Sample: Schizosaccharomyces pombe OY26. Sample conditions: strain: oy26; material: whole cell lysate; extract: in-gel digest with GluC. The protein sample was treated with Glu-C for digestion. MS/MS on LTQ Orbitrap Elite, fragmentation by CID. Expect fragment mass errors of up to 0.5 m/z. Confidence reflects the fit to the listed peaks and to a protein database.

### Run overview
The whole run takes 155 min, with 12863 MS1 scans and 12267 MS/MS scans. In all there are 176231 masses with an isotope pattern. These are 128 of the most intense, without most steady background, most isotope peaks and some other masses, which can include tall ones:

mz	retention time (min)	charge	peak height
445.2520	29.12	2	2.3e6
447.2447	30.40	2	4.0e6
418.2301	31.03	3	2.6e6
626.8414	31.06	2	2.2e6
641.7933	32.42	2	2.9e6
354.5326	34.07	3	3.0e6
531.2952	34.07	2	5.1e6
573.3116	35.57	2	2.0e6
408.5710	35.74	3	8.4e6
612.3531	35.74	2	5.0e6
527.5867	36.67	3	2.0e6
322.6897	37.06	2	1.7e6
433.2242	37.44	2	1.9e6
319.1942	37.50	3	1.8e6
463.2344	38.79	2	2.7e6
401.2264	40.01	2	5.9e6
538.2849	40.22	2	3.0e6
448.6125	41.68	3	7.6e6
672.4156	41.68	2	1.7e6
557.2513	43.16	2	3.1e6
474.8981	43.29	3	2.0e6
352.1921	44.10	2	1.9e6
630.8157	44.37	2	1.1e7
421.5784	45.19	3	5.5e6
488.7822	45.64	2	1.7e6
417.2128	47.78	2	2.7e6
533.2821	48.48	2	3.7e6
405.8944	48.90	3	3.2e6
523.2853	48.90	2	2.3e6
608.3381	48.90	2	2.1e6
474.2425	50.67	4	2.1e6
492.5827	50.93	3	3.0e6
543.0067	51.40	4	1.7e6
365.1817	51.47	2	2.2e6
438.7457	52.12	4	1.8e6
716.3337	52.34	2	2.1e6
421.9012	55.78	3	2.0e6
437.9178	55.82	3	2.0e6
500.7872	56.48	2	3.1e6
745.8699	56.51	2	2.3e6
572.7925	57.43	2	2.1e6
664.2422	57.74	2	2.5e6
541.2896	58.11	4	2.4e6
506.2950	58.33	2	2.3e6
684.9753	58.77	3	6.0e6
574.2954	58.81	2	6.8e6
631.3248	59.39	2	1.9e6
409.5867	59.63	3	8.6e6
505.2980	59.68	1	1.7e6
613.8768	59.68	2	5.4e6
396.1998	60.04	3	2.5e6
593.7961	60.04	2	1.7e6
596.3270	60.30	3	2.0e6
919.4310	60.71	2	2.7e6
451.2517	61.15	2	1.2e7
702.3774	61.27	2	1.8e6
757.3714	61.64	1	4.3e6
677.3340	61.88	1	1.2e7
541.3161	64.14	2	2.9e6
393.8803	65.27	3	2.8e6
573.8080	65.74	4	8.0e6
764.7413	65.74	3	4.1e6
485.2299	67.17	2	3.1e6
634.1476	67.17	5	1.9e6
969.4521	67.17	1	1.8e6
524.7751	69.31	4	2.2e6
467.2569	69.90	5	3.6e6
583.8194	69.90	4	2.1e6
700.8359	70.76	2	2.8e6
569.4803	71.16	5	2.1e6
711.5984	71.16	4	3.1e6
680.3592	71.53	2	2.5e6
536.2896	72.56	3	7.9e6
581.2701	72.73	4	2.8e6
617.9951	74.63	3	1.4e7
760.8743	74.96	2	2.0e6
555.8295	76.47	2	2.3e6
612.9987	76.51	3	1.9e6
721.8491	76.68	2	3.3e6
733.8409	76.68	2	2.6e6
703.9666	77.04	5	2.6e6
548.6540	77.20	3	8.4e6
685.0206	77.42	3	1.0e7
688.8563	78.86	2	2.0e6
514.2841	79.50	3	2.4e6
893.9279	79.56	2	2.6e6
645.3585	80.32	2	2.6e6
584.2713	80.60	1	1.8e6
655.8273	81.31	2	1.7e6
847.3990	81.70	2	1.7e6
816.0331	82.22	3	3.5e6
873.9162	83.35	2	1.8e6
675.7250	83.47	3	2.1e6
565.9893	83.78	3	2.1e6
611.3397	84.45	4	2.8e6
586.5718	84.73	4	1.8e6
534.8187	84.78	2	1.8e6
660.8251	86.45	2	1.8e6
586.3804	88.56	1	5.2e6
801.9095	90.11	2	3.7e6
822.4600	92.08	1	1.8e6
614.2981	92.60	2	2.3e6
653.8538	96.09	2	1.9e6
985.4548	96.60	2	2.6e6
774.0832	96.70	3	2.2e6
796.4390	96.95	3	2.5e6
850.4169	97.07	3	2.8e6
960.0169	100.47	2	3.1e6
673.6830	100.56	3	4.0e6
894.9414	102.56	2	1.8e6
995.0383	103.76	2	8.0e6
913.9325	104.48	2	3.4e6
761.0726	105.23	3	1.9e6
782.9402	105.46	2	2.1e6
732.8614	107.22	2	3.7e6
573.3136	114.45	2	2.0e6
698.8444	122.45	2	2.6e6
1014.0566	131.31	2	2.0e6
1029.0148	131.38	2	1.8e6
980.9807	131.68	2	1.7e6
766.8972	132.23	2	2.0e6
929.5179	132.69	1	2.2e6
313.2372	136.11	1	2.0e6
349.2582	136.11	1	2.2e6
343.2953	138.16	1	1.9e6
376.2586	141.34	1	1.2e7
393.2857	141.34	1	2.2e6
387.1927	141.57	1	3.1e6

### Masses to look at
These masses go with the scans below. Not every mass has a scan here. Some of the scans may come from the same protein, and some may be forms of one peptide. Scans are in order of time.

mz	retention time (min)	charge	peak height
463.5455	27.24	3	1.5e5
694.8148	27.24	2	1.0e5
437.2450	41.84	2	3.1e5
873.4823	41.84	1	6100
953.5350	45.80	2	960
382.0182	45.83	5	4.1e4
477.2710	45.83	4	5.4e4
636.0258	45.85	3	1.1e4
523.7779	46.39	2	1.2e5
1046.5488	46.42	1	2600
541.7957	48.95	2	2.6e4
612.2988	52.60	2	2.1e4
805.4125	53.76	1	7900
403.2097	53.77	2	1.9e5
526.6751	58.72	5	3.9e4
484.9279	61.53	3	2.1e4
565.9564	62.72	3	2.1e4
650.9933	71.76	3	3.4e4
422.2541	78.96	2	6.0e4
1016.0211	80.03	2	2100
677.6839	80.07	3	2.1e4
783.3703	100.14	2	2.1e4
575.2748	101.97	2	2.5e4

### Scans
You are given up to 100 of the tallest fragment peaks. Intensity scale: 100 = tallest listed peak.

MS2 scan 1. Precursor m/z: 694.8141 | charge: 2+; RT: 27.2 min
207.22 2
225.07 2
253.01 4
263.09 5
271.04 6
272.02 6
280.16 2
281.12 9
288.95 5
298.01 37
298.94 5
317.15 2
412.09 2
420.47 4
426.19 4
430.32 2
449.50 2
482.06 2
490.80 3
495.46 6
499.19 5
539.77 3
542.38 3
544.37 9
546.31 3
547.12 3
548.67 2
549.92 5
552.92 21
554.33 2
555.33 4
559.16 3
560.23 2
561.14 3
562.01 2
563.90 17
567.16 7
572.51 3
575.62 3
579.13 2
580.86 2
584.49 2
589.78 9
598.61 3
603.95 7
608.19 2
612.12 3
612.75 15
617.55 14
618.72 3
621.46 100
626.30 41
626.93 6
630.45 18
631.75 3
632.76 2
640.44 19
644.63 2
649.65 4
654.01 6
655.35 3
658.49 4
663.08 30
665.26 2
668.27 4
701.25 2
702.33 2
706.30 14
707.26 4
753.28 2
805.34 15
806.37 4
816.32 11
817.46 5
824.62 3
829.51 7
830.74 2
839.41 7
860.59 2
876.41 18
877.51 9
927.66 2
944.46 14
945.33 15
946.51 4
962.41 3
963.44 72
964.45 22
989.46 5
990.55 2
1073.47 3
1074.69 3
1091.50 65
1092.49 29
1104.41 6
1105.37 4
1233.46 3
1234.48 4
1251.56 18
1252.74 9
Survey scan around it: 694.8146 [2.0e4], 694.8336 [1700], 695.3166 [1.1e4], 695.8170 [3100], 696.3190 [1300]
Proposed peptide: HC[Carbamidomethyl]KSAVRSAEDE
Match probability: 0.99
Protein: Meiotically up-regulated gene 64 protein (mug64, Q10253)
Interpreted peaks: b11++ = 621.46, y9 = 963.44, y10 = 1091.50, y11++ = 626.30, b2 = 298.01, y10 iso1 = 1092.49, y9 iso1 = 964.45, y8 = 876.41, y11 = 1251.56, b10++ = 563.90, y9-H2O = 945.33, y7 = 805.34, y6 = 706.30, y11 iso1 = 1252.74, y8 iso1 = 877.51, b7 = 839.41, b5-NH3 = 567.16, y2 = 263.09, b3 = 426.19, y11-NH3 = 1234.48, y9-H2O iso1 = 946.51, y7 iso1 = 806.37, y6 iso1 = 707.26, y10-H2O = 1073.47, y10++ = 546.31, y11-H2O = 1233.46, a6 = 655.35

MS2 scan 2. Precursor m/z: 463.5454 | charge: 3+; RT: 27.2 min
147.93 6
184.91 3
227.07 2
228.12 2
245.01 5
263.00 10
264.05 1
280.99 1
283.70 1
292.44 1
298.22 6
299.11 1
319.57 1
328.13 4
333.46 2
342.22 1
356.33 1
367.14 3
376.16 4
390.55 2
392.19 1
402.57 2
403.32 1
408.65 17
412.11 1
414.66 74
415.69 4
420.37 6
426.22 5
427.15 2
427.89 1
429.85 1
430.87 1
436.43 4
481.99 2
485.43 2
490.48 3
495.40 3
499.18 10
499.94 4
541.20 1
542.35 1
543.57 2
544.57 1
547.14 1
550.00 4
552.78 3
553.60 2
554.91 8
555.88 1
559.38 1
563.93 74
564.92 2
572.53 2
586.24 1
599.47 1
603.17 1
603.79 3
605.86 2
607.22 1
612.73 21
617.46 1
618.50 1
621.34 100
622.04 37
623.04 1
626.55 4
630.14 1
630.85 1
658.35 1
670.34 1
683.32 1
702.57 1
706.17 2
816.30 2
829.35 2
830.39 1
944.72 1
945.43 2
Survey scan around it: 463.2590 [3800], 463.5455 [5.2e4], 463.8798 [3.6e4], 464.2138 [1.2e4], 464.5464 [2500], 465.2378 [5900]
The same neutral mass as scan 1, at another charge and at about the same time. Recurring here: that scan's b3, b10++, b11++, y2, y6 and y11++.
Proposed peptide: HC[Carbamidomethyl]KSAVRSAEDE
Match probability: 0.99
Protein: Meiotically up-regulated gene 64 protein (mug64, Q10253)
Interpreted peaks: b11++ = 621.34, b10++ = 563.93, b11+++ = 414.66, b11-NH3++ or b11-H2O++ = 612.73, b11-H2O+++ = 408.65, b9++ = 499.18, y2 = 263.00, y1 = 147.93, b7++ = 420.37, y2-H2O = 245.01, b3 = 426.22, y5 = 550.00, y11++ = 626.55, y6 = 706.17

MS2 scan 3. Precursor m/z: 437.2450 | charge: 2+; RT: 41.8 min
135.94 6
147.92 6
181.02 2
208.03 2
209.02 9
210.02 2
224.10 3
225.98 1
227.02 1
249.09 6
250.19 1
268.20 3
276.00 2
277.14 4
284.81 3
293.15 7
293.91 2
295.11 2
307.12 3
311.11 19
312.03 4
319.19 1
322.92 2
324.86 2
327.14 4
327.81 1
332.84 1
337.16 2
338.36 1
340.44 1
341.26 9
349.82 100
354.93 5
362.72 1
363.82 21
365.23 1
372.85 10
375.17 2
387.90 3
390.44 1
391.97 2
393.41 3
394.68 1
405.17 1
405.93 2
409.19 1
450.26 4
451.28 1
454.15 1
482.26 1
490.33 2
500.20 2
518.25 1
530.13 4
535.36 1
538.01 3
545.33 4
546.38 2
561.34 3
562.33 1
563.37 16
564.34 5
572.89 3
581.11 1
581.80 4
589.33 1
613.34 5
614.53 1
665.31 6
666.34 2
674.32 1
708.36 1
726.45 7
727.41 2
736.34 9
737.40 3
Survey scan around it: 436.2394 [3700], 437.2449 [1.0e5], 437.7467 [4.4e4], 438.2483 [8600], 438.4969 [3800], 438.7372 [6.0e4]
Proposed peptide: HAKILYE
Match probability: 0.90
Protein: Meiotically up-regulated gene 64 protein (mug64, Q10253)
Interpreted peaks: b6++ = 363.82, y2 = 311.11, b5 = 563.37, y6 = 736.34, b2 = 209.02, b6 = 726.45, y2-H2O = 293.15, y1 = 147.92, Imm-Y = 135.94, y5 = 665.31, b5 iso1 = 564.34, b4 = 450.26, b5-H2O = 545.33, y6 iso1 = 737.40, a2 = 181.02, b6 iso1 = 727.41, b3 = 337.16, y5 iso1 = 666.34, b4 iso1 = 451.28

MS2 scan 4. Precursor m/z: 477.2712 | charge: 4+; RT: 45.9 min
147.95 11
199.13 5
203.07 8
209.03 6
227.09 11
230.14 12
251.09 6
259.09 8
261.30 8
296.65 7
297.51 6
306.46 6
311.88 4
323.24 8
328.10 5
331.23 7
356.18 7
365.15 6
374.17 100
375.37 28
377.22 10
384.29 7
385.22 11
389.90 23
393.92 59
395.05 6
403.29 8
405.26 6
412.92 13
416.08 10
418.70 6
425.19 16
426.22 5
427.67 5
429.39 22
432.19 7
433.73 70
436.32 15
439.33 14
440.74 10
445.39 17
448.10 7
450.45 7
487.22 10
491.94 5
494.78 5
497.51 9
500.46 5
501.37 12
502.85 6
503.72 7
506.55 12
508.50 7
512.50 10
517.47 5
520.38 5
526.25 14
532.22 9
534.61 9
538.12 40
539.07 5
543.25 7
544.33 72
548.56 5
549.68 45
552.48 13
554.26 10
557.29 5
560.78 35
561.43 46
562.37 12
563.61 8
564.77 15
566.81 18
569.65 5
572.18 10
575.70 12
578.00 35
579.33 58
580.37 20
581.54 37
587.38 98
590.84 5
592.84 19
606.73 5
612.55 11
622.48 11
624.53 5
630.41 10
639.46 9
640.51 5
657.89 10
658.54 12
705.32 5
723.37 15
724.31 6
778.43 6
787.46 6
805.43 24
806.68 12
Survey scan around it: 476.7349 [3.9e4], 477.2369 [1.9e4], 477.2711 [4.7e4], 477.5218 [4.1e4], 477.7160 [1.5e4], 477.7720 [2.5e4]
Proposed peptide: AHRVKADVQDKRLQLE
Match probability: 0.99
Protein: Meiotically up-regulated gene 64 protein (mug64, Q10253)
Interpreted peaks: b10+++ = 374.17, b15+++ = 587.38, y6++ = 393.92, b14+++ = 549.68, b10++ = 560.78, b7++ = 389.90, y9++ = 564.77, y5 = 658.54, y10++ = 622.48, y1 = 147.95, y11++ = 657.89, y2 = 261.30, b3 = 365.15, b7 = 778.43, b2 = 209.03

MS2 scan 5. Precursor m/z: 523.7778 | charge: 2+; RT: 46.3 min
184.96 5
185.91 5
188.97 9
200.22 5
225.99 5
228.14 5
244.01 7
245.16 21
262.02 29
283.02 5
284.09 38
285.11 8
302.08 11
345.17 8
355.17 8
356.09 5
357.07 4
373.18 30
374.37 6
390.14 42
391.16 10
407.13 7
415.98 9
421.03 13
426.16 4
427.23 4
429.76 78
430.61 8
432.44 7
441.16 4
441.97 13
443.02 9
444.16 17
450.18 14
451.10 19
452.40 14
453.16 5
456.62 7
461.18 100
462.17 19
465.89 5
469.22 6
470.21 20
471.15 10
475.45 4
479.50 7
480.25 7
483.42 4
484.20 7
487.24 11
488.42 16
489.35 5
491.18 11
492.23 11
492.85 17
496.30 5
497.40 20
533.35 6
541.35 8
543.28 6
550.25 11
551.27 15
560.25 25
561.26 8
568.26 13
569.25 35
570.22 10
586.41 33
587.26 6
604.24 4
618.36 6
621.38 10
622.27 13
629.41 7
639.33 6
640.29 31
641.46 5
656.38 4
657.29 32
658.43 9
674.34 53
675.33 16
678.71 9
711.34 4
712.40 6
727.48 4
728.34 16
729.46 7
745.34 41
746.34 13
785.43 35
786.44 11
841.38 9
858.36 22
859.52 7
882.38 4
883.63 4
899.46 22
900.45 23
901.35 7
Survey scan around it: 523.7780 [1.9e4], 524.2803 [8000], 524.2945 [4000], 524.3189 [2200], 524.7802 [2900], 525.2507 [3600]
Proposed peptide: STLANVAKNE
Match probability: 0.99
Protein: Thioredoxin domain-containing protein C21C3.12c (SPBC21C3.12c, Q9P7L1)
Interpreted peaks: y4 = 461.18, y8++ = 429.76, y6 = 674.34, y3 = 390.14, y7 = 745.34, b3-H2O = 284.09, b6-NH3 = 569.25, b8 = 785.43, b6 = 586.41, b7 = 657.29, b7-NH3 = 640.29, b4 = 373.18, y2 = 262.02, y5 = 560.25, b9 = 899.46, y8 = 858.36, b5-NH3 = 470.21, y4 iso1 = 462.17, y4-NH3 = 444.16, y7-NH3 = 728.34, y6 iso1 = 675.33, y7 iso1 = 746.34, b6-H2O = 568.26, b8 iso1 = 786.44, b3 = 302.08, b5 = 487.24, b6-NH3 iso1 = 570.22, y3 iso1 = 391.16, b7 iso1 = 658.43, y8-NH3 = 841.38, b2 = 188.97, a4 = 345.17, y5 iso1 = 561.26, b4-H2O = 355.17, y9++ = 480.25, y7-NH3 iso1 = 729.46, y8 iso1 = 859.52, y2-H2O = 244.01, b6 iso1 = 587.26, b7-H2O = 639.33, b5-H2O = 469.22, y5-NH3 = 543.28, b4 iso1 = 374.37, b7-NH3 iso1 = 641.46, b9-NH3 = 882.38, y6-H2O = 656.38

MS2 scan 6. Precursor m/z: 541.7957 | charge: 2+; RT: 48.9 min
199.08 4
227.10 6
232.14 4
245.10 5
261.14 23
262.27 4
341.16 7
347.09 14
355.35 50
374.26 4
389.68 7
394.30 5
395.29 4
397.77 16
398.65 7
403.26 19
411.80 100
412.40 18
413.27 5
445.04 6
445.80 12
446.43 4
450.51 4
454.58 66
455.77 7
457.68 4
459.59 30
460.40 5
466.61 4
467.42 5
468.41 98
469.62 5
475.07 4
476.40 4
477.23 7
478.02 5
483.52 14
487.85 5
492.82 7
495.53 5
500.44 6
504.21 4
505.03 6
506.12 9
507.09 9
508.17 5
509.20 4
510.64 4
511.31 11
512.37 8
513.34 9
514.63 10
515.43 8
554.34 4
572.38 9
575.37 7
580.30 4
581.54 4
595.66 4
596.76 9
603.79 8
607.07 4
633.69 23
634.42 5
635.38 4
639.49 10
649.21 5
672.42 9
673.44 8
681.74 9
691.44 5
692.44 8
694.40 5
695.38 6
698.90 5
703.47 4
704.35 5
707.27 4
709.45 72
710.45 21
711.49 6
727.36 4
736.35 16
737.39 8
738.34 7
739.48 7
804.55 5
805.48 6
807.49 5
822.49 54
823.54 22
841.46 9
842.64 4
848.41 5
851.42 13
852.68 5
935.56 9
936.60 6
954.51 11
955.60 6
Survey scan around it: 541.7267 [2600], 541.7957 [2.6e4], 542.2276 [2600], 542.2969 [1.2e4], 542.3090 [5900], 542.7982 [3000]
Proposed peptide: KLNSEHLLE
Match probability: 0.99
Protein: Serine palmitoyltransferase 2 (lcb2, Q09925)
Interpreted peaks: b7++ = 411.80, b8++ = 468.41, b6 = 709.45, b7 = 822.49, b6++ or y6-H2O++ = 355.35, y2 = 261.14, b7 iso1 = 823.54, b6 iso1 = 710.45, y4 = 511.31, y8 = 954.51, b8 = 935.56, y7 = 841.46, b5 = 572.38, b6-NH3 = 692.44, y8 iso1 = 955.60, b8 iso1 = 936.60, b7-NH3 = 805.48, b6-H2O = 691.44, b7-H2O = 804.55, b5-H2O = 554.34, y7 iso1 = 842.64, y6 = 727.36, y3 = 374.26

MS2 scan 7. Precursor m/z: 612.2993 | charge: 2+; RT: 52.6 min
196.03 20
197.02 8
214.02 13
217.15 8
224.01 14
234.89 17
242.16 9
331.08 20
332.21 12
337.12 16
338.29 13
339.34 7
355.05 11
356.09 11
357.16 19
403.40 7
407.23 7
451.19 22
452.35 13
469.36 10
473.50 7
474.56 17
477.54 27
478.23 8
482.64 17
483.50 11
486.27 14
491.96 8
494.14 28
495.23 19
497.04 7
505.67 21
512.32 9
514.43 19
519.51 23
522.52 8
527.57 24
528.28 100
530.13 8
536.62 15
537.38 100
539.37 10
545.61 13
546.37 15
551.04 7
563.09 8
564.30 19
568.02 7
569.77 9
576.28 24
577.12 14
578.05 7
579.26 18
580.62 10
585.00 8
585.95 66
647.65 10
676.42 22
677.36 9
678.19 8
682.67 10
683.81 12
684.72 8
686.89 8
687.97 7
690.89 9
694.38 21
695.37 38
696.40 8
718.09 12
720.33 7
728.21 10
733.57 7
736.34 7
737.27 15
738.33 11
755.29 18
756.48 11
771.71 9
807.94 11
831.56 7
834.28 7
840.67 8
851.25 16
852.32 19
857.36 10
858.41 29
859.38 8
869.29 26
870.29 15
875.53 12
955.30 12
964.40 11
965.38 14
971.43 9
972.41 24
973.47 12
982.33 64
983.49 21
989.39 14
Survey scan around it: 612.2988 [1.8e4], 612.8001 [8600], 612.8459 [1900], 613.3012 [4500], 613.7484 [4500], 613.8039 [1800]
Proposed peptide: QILNKDYNTD
Match probability: 0.99
Protein: Meiotically up-regulated gene 64 protein (mug64, Q10253)
Interpreted peaks: y8 = 982.33, b6-NH3 = 695.37, b7-NH3 = 858.41, y7 = 869.29, b4-H2O = 451.19, b6-H2O = 694.38, y8 iso1 = 983.49, y6 = 755.29, b5-H2O = 579.26, y7 iso1 = 870.29, b8 = 989.39, a2 = 214.02, b7 = 875.53, y6 iso1 = 756.48, b3 = 355.05, b4 = 469.36, b7-H2O = 857.36, b2 = 242.16, y4 = 512.32, b8-H2O = 971.43, b6-NH3 iso1 = 696.40, b7-NH3 iso1 = 859.38

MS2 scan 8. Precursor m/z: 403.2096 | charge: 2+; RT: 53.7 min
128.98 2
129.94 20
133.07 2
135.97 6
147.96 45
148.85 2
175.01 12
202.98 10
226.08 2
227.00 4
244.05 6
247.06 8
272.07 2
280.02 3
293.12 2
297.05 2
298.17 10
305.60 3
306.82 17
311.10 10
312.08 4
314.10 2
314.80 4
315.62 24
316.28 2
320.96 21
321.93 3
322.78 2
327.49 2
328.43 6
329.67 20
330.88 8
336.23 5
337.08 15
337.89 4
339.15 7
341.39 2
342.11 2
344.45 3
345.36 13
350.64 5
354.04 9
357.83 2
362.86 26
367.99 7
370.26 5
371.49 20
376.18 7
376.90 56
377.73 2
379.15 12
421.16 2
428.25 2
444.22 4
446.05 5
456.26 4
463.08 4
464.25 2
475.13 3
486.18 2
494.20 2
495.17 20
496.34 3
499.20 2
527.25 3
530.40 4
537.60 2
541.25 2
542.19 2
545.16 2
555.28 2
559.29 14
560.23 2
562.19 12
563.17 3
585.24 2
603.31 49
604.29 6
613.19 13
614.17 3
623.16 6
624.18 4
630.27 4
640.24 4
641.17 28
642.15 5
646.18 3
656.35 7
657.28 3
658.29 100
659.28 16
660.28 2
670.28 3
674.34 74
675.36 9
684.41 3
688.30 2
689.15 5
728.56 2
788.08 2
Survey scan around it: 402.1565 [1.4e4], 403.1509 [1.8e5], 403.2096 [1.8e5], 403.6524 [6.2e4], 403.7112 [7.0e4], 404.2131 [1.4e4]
Proposed peptide: MAKLDVE
Match probability: 0.99
Protein: Meiotically up-regulated gene 64 protein (mug64, Q10253)
Interpreted peaks: b6 = 658.29, y6 = 674.34, y5 = 603.31, y1 = 147.96, b6++ = 329.67, y1-H2O = 129.94, b6 iso1 = 659.28, b5 = 559.29, a2 = 175.01, b2 = 202.98, y6 iso1 = 675.36, y2 = 247.06, y6-H2O = 656.35, y5 iso1 = 604.29, b4 = 444.22, b6-H2O = 640.24, y4 = 475.13, b3-NH3 = 314.10, y5-H2O = 585.24, b5 iso1 = 560.23

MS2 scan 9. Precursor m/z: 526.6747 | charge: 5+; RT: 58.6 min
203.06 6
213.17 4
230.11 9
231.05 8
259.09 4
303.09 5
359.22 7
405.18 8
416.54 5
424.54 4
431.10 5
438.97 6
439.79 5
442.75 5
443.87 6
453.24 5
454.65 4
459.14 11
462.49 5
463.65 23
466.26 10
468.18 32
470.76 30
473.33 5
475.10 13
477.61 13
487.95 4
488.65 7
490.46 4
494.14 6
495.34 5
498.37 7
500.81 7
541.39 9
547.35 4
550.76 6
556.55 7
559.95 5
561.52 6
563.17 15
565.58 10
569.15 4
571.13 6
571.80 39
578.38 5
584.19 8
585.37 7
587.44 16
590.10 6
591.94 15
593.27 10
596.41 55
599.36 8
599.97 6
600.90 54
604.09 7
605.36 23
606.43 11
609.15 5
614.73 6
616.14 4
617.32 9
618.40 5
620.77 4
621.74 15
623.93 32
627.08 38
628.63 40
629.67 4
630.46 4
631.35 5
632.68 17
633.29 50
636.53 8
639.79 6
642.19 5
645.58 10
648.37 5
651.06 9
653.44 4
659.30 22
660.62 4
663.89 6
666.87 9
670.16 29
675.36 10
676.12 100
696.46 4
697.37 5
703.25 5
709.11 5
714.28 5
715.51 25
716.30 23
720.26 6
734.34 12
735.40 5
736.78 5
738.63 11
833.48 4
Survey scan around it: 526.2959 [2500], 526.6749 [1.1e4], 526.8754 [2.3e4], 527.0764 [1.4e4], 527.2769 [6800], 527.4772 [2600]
Proposed peptide: no confident match

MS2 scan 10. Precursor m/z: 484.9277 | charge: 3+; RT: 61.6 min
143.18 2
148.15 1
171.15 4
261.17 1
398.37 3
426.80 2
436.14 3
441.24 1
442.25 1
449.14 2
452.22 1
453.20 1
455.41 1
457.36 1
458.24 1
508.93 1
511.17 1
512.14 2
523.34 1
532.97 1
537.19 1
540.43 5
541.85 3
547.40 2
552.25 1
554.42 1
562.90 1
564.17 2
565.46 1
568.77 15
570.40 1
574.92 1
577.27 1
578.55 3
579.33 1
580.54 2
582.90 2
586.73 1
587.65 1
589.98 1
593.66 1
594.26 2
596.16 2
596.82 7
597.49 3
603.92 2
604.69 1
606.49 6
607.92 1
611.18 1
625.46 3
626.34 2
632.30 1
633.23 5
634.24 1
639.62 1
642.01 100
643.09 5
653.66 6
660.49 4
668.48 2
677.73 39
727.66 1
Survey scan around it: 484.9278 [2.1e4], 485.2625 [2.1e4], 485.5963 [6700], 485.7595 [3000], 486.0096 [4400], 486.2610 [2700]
Proposed peptide: VAAEKLNSEHLLE
Match probability: 0.99
Protein: Serine palmitoyltransferase 2 (lcb2, Q09925)
Interpreted peaks: y11++ = 642.01, y12++ = 677.73, b11++ = 596.82, y10++ = 606.49, b10++ = 540.43, b2 = 171.15, y9++ = 541.85

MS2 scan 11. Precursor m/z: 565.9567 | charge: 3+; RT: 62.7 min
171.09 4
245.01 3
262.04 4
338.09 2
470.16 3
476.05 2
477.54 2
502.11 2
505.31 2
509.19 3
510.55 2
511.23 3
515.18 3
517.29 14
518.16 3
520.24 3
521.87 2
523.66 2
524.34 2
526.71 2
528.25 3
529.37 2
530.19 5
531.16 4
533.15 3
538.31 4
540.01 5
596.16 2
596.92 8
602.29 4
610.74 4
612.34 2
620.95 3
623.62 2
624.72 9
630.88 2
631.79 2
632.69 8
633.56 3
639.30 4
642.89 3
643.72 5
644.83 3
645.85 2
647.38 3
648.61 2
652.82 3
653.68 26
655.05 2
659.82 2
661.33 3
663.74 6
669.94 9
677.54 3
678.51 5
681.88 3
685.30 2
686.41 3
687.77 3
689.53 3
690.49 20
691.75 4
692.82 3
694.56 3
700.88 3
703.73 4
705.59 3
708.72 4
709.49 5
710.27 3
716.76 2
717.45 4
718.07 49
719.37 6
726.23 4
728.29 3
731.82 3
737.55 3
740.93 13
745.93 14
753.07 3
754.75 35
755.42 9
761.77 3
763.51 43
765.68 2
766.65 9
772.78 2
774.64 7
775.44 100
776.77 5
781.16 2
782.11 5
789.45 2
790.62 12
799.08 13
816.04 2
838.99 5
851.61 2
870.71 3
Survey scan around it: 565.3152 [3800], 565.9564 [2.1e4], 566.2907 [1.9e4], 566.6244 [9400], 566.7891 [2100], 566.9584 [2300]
Compared with scan 10, this peptide measures about 243.09 Da heavier. The peaks in common include scan 10's b2 and b11++. Shifted by that mass, divided by the ion's charge: scan 10's y11++ to 763.51 (y13++ here), y12++ to 799.08 (y14++ here).
Proposed peptide: VAAEKLNSEHLLENE
Match probability: 0.99
Protein: Serine palmitoyltransferase 2 (lcb2, Q09925)
Interpreted peaks: b13++ = 718.07, y13++ = 763.51, b12++ = 653.68, b14+++ = 517.29, y14++ = 799.08, b11++ = 596.92, y2 = 262.04, b2 = 171.09, b6 = 612.34

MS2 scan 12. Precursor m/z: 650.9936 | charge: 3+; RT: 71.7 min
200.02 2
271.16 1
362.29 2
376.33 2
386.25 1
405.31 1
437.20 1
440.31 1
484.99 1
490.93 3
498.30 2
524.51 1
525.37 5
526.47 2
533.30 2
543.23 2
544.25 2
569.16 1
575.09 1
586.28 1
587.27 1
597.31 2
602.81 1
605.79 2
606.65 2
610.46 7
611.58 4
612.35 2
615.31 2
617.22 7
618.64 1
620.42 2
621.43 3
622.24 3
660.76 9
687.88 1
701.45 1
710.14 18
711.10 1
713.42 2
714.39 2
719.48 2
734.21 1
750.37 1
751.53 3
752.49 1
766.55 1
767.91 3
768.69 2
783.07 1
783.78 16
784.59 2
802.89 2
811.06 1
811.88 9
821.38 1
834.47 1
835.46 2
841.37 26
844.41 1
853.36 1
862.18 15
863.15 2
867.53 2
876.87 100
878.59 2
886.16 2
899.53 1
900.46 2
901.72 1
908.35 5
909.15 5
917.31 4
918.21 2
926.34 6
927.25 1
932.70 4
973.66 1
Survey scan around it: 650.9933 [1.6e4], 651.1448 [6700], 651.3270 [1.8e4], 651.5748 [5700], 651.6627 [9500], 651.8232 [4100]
Proposed peptide: AQADFVSPTSIDVSEKKE
Match probability: 0.99
Protein: Serine palmitoyltransferase 2 (lcb2, Q09925)
Interpreted peaks: y16++ = 876.87, y15++ = 841.37, y13++ or b14++ = 710.14, y14++ = 783.78, y12++ = 660.76, b9 = 917.31, b2 = 200.02, y16-H2O++ = 867.53, b9 iso1 = 918.21

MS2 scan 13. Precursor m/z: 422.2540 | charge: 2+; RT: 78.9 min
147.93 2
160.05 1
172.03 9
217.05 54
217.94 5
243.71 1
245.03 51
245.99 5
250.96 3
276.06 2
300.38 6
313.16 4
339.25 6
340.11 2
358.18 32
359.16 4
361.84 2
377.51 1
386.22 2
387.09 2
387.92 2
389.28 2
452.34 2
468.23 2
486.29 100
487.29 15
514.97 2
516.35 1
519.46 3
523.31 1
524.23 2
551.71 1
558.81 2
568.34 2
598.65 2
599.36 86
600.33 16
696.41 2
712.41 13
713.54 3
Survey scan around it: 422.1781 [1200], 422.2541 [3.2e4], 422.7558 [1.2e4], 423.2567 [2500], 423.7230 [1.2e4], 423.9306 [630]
Proposed peptide: MLLPLKE
Match probability: 0.99
Protein: Thioredoxin domain-containing protein C21C3.12c (SPBC21C3.12c, Q9P7L1)
Interpreted peaks: y4 = 486.29, y5 = 599.36, a2 = 217.05, b2 = 245.03, b3 = 358.18, y5 iso1 = 600.33, y4 iso1 = 487.29, y6 = 712.41, y5++ = 300.38, b3 iso1 = 359.16, y6 iso1 = 713.54, y1 = 147.93, y2 = 276.06, b6 = 696.41, b5 = 568.34

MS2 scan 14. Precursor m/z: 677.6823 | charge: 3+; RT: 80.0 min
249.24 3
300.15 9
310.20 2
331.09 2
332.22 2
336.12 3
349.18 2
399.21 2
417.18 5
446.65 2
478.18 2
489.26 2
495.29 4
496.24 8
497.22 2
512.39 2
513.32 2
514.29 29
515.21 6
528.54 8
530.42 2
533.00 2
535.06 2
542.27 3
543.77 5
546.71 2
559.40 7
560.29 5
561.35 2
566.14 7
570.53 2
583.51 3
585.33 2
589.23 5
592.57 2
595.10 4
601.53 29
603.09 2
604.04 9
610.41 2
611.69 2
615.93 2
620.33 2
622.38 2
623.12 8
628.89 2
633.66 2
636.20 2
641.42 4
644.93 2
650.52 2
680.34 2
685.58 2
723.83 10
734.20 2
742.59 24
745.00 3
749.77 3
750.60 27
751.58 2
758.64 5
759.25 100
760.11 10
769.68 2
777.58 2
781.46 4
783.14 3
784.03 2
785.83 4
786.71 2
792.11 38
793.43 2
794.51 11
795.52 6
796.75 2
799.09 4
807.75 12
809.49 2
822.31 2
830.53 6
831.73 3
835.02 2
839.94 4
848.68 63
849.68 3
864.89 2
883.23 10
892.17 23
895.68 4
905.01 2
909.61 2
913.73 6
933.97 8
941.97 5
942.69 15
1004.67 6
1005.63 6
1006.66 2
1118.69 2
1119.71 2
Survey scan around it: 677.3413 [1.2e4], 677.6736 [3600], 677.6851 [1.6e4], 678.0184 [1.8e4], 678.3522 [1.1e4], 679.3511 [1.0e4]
Proposed peptide: TRKADVTNSLDPANVLSTE
Match probability: 0.90
Protein: Probable metalloprotease arx1 (arx1, O60180)
Interpreted peaks: b16++ = 848.68, b15++ = 792.11, b11++ = 601.53, b14++ = 742.59, b17++ = 892.17, b18++ = 942.69, b17-H2O++ = 883.23, b18-NH3++ or b18-H2O++ = 933.97, y8 = 830.53, y2 = 249.24, y3 = 336.12

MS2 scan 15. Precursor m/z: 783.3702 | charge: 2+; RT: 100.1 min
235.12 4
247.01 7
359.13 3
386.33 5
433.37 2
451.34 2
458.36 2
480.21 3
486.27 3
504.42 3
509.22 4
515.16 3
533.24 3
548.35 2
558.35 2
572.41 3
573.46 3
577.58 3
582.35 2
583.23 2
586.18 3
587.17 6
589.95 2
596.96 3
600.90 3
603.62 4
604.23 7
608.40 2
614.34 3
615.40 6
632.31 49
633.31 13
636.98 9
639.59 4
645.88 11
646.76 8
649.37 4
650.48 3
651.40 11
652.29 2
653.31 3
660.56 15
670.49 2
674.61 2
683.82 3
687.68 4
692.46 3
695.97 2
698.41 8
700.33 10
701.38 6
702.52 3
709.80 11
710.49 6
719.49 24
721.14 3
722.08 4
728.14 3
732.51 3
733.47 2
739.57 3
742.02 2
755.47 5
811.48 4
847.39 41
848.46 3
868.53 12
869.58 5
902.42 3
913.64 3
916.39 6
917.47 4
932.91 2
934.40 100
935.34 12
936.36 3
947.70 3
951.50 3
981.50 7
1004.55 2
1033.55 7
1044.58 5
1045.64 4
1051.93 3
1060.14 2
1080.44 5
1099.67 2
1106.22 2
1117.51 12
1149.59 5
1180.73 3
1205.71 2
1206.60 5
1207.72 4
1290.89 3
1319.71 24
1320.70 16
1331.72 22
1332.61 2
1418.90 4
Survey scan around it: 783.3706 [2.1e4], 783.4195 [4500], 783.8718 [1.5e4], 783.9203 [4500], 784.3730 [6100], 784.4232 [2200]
Proposed peptide: AQADFVSPTSIDVSE
Match probability: 0.99
Protein: Serine palmitoyltransferase 2 (lcb2, Q09925)
Interpreted peaks: y9 = 934.40, b6 = 632.31, y8 = 847.39, b7 = 719.49, b13 = 1331.72, b6 iso1 = 633.31, b11 = 1117.51, y9 iso1 = 935.34, a6 = 604.23, y10 = 1033.55, y9-H2O = 916.39, y6 = 649.37, y2 = 235.12, b6-H2O = 614.34, b5 = 533.24, y8 iso1 = 848.46, b5-H2O = 515.16, b10 = 1004.55, b13 iso1 = 1332.61

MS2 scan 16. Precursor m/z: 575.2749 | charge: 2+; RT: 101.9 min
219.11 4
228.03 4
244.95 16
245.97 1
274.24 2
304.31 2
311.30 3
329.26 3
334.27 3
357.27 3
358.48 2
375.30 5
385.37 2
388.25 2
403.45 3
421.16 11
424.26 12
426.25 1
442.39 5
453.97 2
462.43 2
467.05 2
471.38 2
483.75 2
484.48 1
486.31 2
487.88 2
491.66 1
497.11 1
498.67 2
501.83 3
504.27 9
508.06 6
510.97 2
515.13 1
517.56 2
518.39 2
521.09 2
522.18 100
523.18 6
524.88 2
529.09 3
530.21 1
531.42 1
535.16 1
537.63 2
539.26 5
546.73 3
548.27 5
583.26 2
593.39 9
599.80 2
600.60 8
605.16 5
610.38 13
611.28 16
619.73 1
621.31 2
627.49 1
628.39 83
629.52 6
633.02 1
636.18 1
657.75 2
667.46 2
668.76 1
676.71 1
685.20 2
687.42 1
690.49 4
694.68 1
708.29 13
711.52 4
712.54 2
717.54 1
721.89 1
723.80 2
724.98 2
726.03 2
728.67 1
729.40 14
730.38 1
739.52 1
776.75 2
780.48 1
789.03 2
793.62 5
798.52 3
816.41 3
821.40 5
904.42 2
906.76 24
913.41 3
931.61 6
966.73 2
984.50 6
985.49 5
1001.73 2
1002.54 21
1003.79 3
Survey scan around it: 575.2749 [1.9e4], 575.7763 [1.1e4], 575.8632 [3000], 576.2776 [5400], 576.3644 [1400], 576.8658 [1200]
Proposed peptide: no peptide assigned

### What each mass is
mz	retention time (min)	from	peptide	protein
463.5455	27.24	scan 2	HC[Carbamidomethyl]KSAVRSAEDE	mug64
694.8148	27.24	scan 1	HC[Carbamidomethyl]KSAVRSAEDE	mug64
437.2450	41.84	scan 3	HAKILYE	mug64
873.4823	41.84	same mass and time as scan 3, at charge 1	HAKILYE	mug64
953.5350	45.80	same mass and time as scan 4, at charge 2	AHRVKADVQDKRLQLE	mug64
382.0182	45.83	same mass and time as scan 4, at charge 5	AHRVKADVQDKRLQLE	mug64
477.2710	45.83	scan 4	AHRVKADVQDKRLQLE	mug64
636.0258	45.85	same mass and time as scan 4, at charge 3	AHRVKADVQDKRLQLE	mug64
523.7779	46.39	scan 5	STLANVAKNE	SPBC21C3.12c
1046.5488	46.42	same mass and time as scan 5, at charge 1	STLANVAKNE	SPBC21C3.12c
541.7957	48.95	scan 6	KLNSEHLLE	lcb2
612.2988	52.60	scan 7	QILNKDYNTD	mug64
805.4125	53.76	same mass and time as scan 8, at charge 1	MAKLDVE	mug64
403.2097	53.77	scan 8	MAKLDVE	mug64
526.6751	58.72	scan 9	unlabelled	-
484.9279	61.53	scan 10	VAAEKLNSEHLLE	lcb2
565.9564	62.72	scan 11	VAAEKLNSEHLLENE	lcb2
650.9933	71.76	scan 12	AQADFVSPTSIDVSEKKE	lcb2
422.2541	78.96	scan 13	MLLPLKE	SPBC21C3.12c
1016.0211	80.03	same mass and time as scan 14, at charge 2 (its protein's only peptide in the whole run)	TRKADVTNSLDPANVLSTE	arx1 (rests on one peptide)
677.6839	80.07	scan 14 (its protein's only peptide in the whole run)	TRKADVTNSLDPANVLSTE	arx1 (rests on one peptide)
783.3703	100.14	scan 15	AQADFVSPTSIDVSE	lcb2
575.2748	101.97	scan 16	unlabelled	-

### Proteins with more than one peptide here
- Scans 1, 2, 3, 4, 7 and 8: 5 peptides of Meiotically up-regulated gene 64 protein (mug64, Q10253). These scans cover residues 196-218, 227-238 and 245-261 of its 286 residues.
- Scans 5 and 13: 2 peptides of Thioredoxin domain-containing protein C21C3.12c (SPBC21C3.12c, Q9P7L1). These scans cover residues 1-7 and 11-20 of its 124 residues.
- Scans 6, 10, 11, 12 and 15: 5 peptides of Serine palmitoyltransferase 2 (lcb2, Q09925). These scans cover residues 2-19 and 46-60 of its 603 residues.